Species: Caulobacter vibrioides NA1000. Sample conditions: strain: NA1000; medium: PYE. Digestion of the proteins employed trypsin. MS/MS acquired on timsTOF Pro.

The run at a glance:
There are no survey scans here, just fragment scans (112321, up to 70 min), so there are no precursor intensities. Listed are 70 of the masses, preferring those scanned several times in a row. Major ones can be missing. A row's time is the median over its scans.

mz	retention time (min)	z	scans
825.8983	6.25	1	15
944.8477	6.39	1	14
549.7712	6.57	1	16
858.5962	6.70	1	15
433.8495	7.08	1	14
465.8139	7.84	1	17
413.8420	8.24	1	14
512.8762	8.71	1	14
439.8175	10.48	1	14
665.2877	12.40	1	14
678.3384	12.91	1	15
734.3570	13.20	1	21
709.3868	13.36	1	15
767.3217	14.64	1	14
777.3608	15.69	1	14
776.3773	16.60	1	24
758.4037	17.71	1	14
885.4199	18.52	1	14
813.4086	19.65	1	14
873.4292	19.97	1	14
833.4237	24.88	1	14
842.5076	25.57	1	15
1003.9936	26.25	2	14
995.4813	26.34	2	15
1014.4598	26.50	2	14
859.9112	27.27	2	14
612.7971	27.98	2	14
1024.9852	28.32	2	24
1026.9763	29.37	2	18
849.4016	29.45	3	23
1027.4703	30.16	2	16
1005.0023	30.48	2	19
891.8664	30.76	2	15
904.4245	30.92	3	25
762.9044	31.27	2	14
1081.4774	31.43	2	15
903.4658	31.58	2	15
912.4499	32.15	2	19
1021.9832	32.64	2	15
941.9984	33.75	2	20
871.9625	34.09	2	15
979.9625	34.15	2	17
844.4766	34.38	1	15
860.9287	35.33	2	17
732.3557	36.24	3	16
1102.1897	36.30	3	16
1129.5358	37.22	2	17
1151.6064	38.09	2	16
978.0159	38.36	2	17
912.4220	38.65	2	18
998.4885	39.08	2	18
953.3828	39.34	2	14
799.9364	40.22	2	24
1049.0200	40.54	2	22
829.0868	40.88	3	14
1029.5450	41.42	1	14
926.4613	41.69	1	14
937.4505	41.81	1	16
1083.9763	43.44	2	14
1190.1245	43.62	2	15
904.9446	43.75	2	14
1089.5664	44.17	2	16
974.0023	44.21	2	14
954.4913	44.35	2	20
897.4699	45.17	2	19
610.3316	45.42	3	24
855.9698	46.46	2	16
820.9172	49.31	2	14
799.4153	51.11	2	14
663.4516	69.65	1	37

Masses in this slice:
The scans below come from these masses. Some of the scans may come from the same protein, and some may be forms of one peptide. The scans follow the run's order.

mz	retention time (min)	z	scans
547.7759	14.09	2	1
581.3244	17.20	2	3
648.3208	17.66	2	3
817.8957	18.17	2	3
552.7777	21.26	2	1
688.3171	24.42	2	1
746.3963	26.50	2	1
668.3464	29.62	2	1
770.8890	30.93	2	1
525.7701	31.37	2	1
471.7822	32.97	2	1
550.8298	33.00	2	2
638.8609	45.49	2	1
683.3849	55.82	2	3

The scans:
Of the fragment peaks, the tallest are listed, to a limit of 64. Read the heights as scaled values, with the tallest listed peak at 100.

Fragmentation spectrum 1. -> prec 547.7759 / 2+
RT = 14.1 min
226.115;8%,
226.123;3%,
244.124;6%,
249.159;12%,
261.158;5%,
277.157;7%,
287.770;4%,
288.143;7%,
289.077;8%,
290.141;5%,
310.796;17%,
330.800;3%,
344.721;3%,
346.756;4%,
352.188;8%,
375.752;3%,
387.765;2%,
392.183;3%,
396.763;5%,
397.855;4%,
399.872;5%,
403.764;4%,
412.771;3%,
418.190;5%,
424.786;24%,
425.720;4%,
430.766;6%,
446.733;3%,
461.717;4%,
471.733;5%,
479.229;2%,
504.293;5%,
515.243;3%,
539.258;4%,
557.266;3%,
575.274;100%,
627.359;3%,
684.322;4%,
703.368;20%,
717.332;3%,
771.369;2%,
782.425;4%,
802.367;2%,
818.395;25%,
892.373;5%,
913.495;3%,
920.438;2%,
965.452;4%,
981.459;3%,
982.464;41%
Suggested sequence: LYDKPSTDR (firm)
Explained peaks: 290.141 y2; 575.274 y5; 288.143 y5++; 703.368 y6; 352.188 y6++; 818.395 y7; 981.459 y8; 277.157 b2; 392.183 b3; 920.438 b8; 557.266 y5-H2O; 249.159 a2; 539.258 p-NH3++

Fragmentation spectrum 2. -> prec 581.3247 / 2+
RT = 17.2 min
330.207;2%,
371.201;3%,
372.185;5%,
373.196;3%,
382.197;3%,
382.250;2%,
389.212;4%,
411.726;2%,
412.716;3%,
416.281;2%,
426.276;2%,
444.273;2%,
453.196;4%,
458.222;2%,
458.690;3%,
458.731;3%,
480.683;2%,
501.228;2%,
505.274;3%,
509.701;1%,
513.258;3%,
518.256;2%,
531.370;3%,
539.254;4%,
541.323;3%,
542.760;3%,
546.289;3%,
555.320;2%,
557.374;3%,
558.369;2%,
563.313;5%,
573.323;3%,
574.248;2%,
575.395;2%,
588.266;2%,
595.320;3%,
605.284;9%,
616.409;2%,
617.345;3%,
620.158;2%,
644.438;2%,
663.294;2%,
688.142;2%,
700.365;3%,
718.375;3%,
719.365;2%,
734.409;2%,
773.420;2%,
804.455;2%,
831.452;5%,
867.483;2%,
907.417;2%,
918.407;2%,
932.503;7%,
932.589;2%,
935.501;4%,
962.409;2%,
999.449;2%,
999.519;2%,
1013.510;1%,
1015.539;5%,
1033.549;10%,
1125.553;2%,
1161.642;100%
Suggested sequence: KTTLLSEQNK (firm)
Explained peaks: 389.212 y3; 518.256 y4; 605.284 y5; 718.375 y6; 831.452 y7; 932.503 y8; 1033.549 y9; 444.273 b4; 557.374 b5; 1015.539 b9; 371.201 y3-H2O; 372.185 y3-NH3; 501.228 y4-NH3; 588.266 y5-NH3; 700.365 y6-H2O; 426.276 b4-H2O; 1161.642 p; 458.222 internal LSEQ

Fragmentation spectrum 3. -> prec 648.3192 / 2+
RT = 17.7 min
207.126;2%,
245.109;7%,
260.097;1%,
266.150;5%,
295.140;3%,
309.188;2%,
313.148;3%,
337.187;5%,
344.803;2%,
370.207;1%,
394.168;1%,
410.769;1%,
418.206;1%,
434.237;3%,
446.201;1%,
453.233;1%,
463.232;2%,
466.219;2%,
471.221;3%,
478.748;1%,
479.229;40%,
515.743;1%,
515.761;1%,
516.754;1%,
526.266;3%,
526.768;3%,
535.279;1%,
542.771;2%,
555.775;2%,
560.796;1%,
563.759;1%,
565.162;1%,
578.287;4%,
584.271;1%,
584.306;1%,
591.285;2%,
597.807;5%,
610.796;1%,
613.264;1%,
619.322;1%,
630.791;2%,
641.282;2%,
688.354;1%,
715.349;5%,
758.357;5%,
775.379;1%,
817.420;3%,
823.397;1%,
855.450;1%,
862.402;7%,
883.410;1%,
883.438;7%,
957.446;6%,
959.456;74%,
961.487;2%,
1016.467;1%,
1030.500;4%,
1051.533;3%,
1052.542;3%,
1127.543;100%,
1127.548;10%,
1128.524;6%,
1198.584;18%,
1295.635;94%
Suggested sequence: none found

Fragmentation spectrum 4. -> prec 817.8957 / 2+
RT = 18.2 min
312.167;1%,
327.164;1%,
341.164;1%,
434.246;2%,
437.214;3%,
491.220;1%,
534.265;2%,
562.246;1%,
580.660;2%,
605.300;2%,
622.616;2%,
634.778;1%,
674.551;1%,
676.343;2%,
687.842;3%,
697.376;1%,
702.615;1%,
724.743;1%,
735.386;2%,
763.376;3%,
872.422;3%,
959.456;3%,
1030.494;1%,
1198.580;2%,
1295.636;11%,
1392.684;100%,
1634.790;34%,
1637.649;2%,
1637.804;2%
Suggested sequence: GGGAPPPAASPAAAANDSR (good)
Explained peaks: 491.220 y4; 872.422 y9; 959.456 y10; 1030.494 y11; 1198.580 y13; 1295.636 y14; 1392.684 y15; 437.214 b6; 534.265 b7; 605.300 b8; 676.343 b9; 763.376 b10; 687.842 y15-H2O++; 1634.790 p; 327.164 internal PAAS

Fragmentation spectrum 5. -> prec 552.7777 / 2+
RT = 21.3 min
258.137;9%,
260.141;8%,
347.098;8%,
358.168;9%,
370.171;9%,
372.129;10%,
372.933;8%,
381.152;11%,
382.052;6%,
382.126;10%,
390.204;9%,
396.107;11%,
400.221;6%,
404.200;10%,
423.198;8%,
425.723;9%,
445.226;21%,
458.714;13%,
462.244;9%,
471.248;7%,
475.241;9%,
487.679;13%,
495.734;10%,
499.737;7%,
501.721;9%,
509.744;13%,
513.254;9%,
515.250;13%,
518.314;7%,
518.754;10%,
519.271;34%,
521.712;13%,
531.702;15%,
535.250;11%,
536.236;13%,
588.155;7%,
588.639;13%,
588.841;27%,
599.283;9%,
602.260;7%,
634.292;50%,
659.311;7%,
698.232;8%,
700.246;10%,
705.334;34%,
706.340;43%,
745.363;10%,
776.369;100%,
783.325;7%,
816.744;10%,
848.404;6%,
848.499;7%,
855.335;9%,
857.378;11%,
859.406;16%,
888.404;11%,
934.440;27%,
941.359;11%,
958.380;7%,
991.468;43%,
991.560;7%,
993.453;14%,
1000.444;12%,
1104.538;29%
Suggested sequence: IGSAAADC[Carbamidomethyl]LAR (firm)
Explained peaks: 519.271 y4; 634.292 y5; 705.334 y6; 776.369 y7; 934.440 y9; 991.468 y10; 400.221 b5; 471.248 b6; 859.406 b9; 458.714 y9-H2O++

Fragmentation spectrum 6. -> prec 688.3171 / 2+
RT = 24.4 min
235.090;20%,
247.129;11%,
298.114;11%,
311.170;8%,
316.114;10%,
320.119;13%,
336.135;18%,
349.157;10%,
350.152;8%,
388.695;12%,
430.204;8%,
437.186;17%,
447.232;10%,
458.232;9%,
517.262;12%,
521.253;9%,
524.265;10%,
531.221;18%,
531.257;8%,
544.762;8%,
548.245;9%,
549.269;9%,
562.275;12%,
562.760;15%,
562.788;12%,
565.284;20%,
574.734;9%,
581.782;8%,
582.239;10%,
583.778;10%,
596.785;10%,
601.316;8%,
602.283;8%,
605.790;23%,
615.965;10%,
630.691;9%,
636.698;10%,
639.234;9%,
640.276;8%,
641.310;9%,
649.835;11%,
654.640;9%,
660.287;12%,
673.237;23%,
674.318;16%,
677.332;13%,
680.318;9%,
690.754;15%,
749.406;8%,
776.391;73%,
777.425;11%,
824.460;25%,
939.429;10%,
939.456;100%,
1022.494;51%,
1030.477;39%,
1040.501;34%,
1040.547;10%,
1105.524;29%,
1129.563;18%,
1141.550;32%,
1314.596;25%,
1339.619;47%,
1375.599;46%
Suggested sequence: KGFDTQVYTTSE (firm)
Explained peaks: 235.090 y2; 336.135 y3; 437.186 y4; 549.269 b5; 677.332 b6; 776.391 b7; 388.695 b7++; 939.456 b8; 1040.501 b9; 1141.550 b10; 582.239 y5-H2O; 430.204 b4-H2O; 531.257 b5-H2O; 660.287 b6-NH3; 1022.494 b9-H2O; 562.275 b10-H2O++; 562.760 b10-NH3++; 605.790 b11-H2O++

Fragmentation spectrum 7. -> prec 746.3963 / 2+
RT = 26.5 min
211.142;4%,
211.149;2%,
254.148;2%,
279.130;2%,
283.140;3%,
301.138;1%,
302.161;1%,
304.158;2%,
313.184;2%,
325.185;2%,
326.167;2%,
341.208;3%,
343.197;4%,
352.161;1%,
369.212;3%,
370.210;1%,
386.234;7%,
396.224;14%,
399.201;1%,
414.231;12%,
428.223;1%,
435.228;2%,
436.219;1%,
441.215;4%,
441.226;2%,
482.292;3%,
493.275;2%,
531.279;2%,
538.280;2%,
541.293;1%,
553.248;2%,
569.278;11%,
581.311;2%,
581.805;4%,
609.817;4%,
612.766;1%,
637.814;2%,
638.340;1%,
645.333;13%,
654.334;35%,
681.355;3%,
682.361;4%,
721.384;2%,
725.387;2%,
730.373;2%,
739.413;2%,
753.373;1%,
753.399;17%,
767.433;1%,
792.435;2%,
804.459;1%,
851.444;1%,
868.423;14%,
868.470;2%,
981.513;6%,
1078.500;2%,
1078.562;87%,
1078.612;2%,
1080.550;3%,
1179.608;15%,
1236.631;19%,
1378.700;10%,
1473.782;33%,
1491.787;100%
Suggested sequence: IAAGTPIDAIQHER (firm)
Explained peaks: 304.158 y2; 441.215 y3; 569.278 y4; 682.361 y5; 753.399 y6; 868.423 y7; 981.513 y8; 1078.562 y9; 1179.608 y10; 1236.631 y11; 654.334 y12++; 1378.700 y13; 313.184 b4; 414.231 b5; 531.279 y9-NH3++; 581.311 y10-H2O++; 609.817 y11-H2O++; 645.333 y12-H2O++; 396.224 b5-H2O; 493.275 b6-H2O; 721.384 b8-H2O; 792.435 b9-H2O; 1491.787 p; 211.142 internal PI; 326.167 internal PID; 369.212 internal GTPI

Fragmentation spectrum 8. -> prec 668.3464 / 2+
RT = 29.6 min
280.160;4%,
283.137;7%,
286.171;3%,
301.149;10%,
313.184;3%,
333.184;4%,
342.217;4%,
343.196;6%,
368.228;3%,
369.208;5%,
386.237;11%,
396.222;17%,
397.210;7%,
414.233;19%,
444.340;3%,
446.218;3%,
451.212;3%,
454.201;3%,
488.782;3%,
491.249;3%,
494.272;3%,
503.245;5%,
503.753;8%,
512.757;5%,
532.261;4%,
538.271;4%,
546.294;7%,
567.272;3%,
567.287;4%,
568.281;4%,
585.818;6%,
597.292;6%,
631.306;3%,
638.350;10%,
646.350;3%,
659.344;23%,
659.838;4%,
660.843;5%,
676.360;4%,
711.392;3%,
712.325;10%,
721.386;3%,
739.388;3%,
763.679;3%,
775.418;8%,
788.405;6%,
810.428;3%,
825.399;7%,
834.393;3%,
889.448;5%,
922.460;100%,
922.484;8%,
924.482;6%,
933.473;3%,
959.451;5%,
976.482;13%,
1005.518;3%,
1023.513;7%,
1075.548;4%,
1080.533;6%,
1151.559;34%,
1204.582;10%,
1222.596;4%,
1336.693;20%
Against scan 7, the neutral mass is about 156.10 Da lighter. Shared peaks include scan 7's b4 and b5. Moved by the same mass: that scan's y6 to 597.292 (y5 here), y7 to 712.325 (y6 here), y8 to 825.399 (y7 here), y9 to 922.460 (y8 here), y10 to 1023.513 (y9 here).
Suggested sequence: IAAGTPIDAIQHE (firm)
Explained peaks: 597.292 y5; 712.325 y6; 825.399 y7; 922.460 y8; 1023.513 y9; 1080.533 y10; 1151.559 y11; 1222.596 y12; 313.184 b4; 414.233 b5; 739.388 b8; 810.428 b9; 1005.518 y9-H2O; 503.245 y9-H2O++; 503.753 y9-NH3++; 532.261 y10-NH3++; 567.287 y11-H2O++; 1204.582 y12-H2O; 396.222 b5-H2O; 721.386 b8-H2O; 585.818 b12-H2O++; 386.237 a5; 659.344 p-H2O++; 659.838 p-NH3++; 301.149 internal AAGT; 369.208 internal GTPI; 638.350 internal PIDAIQ

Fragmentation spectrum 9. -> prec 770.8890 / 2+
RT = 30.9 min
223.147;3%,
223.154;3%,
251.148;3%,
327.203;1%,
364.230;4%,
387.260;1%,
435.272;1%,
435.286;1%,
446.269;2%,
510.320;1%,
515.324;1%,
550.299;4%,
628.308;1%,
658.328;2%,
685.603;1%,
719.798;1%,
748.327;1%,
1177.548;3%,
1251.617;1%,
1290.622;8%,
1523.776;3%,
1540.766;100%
Suggested sequence: HILADNC[Carbamidomethyl]AMQLVR (good)
Explained peaks: 515.324 y4; 1177.548 y10; 1290.622 y11; 251.148 b2; 364.230 b3; 435.272 b4; 550.299 b5; 223.154 a2; 1540.766 p

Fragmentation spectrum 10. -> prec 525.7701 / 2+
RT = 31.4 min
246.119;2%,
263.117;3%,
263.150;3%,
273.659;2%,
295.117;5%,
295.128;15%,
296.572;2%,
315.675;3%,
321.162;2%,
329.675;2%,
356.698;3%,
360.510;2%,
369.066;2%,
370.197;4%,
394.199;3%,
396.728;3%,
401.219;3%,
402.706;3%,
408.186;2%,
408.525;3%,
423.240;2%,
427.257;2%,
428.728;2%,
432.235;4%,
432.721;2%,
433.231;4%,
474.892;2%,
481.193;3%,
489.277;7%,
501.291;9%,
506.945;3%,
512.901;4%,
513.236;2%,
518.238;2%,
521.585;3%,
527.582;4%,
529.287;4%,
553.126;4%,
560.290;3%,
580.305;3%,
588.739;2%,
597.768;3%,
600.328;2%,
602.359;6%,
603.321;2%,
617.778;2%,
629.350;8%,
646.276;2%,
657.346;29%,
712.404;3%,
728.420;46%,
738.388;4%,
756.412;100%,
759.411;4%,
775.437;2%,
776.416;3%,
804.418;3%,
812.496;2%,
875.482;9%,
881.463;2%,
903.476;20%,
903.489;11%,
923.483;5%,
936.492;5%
Suggested sequence: GAFRPQVFE (firm)
Explained peaks: 295.128 y2; 394.199 y3; 432.235 b4; 529.287 b5; 657.346 b6; 756.412 b7; 903.489 b8; 370.197 b7-NH3++; 501.291 a5; 629.350 a6; 728.420 a7; 875.482 a8

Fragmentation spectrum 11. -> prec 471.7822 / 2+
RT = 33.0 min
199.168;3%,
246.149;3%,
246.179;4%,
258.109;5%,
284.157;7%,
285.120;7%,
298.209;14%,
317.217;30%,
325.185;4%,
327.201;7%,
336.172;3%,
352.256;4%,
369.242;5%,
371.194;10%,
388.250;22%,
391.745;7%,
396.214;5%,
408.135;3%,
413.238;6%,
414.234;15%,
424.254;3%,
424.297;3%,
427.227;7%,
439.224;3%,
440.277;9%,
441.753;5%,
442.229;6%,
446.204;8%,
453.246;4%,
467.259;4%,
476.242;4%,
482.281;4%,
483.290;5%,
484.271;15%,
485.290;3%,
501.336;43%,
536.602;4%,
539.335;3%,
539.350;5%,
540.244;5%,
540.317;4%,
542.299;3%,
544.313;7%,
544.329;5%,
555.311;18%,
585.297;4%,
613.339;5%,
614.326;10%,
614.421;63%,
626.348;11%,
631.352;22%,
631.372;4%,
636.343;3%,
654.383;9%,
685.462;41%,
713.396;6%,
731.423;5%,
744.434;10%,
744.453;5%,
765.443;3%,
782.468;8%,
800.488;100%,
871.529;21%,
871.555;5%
Suggested sequence: AADALLAAVK (firm)
Explained peaks: 246.179 y2; 317.217 y3; 388.250 y4; 501.336 y5; 614.421 y6; 685.462 y7; 800.488 y8; 871.529 y9; 258.109 b3; 442.229 b5; 555.311 b6; 626.348 b7; 782.468 y8-H2O; 391.745 y8-H2O++; 414.234 a5; 298.209 internal ALL; 371.194 internal ADAL; 413.238 internal DALL

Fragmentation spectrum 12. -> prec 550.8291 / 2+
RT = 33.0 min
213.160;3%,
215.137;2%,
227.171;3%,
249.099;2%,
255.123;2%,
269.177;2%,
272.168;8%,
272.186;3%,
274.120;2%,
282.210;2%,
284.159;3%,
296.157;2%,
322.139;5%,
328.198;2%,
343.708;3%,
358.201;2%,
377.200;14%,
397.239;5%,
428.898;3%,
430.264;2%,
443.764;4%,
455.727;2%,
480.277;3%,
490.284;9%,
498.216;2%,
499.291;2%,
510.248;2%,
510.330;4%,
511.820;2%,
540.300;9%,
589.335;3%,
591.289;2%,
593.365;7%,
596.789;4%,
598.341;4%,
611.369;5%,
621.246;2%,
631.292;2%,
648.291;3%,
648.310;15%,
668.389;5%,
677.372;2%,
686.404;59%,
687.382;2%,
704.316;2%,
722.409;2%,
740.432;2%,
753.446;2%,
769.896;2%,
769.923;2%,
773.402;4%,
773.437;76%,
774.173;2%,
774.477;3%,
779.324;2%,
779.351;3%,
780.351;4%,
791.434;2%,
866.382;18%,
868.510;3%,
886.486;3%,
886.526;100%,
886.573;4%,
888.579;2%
Suggested sequence: TILSPVITEK (firm)
Explained peaks: 377.200 y3; 490.284 y4; 686.404 y6; 343.708 y6++; 773.437 y7; 886.526 y8; 443.764 y8++; 215.137 b2; 611.369 b6; 668.389 y6-H2O; 868.510 y8-H2O; 397.239 b4-H2O; 593.365 b6-H2O; 213.160 internal VI; 284.159 internal SPV; 540.300 internal PVITE

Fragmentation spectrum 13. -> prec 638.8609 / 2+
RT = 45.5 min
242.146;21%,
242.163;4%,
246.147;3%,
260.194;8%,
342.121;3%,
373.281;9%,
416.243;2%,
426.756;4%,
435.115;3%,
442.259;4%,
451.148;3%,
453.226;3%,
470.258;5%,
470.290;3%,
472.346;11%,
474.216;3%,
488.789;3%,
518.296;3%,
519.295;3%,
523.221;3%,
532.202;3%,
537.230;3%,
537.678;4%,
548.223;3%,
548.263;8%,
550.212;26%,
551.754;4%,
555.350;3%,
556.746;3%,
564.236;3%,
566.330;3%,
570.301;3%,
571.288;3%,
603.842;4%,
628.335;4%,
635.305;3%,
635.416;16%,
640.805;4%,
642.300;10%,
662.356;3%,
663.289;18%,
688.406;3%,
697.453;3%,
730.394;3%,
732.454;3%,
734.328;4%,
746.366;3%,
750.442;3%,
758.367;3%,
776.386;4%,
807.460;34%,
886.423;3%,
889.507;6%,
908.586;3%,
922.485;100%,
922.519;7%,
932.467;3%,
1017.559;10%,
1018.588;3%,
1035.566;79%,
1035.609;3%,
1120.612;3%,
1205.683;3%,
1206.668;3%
Suggested sequence: AGILDGDYVIIK (firm)
Explained peaks: 260.194 y2; 373.281 y3; 472.346 y4; 635.416 y5; 750.442 y6; 807.460 y7; 922.485 y8; 1035.566 y9; 518.296 y9++; 1205.683 y11; 242.146 b3; 470.258 b5; 642.300 b7; 453.226 y8-NH3++; 1017.559 y9-H2O; 566.330 y10-NH3++; 886.423 b9-H2O; 451.148 internal DGDY

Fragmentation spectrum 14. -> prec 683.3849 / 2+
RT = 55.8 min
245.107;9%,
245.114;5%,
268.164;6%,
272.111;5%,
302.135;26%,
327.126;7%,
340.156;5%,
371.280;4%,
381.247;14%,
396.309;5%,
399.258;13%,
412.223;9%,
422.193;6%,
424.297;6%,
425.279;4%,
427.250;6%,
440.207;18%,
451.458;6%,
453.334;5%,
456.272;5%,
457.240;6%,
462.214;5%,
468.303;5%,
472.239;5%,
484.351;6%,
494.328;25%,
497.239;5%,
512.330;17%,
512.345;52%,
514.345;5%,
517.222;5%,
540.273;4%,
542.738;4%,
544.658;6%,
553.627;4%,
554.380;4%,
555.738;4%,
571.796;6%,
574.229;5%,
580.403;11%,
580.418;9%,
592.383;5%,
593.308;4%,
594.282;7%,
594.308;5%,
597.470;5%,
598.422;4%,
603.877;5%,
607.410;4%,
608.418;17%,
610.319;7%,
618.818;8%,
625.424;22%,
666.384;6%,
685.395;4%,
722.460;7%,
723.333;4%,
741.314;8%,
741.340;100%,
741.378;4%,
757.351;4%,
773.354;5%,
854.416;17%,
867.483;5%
Suggested sequence: ATLLLLPGDGIGPE (good)
Explained peaks: 245.114 y2; 302.135 y3; 472.239 y5; 741.340 y8; 854.416 y9; 399.258 b4; 512.345 b5; 625.424 b6; 723.333 y8-H2O; 268.164 b3-H2O; 381.247 b4-H2O; 494.328 b5-H2O; 607.410 b6-H2O; 484.351 a5; 327.126 internal PGDG

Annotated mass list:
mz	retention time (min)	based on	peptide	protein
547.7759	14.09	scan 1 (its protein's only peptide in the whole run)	LYDKPSTDR	Deoxyribodipyrimidine photo-lyase (A0A0H3C7H5) (rests on one peptide)
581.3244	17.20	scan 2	KTTLLSEQNK	rplW
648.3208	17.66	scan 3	unknown	-
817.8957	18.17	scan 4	GGGAPPPAASPAAAANDSR	lexA
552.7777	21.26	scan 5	IGSAAADC[Carbamidomethyl]LAR	L-aminopeptidase/D-esterase dmpA (A0A0H3C8M9)
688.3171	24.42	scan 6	KGFDTQVYTTSE	leuB
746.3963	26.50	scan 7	IAAGTPIDAIQHER	lexA
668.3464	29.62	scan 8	IAAGTPIDAIQHE	lexA
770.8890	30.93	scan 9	HILADNC[Carbamidomethyl]AMQLVR	leuB
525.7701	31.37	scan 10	GAFRPQVFE	lexA
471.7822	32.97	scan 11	AADALLAAVK	leuB
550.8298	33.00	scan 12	TILSPVITEK	rplW
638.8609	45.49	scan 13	AGILDGDYVIIK	lexA
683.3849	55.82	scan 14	ATLLLLPGDGIGPE	leuB

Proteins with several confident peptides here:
- Scans 2 and 12: 2 peptides of Large ribosomal subunit protein uL23 (rplW, B8H4D6). These scans cover residues 10-28 of its 98 residues.
- Scans 4, 7, 8, 10 and 13: 5 peptides of LexA repressor (lexA, Q9A724). These scans cover residues 83-110, 118-131 and 159-170 of its 234 residues.
- Scans 6, 9, 11 and 14: 4 peptides of 3-isopropylmalate dehydrogenase (leuB, Q9ABN3). These scans cover residues 2-15, 152-163, 216-228 and 312-321 of its 350 residues.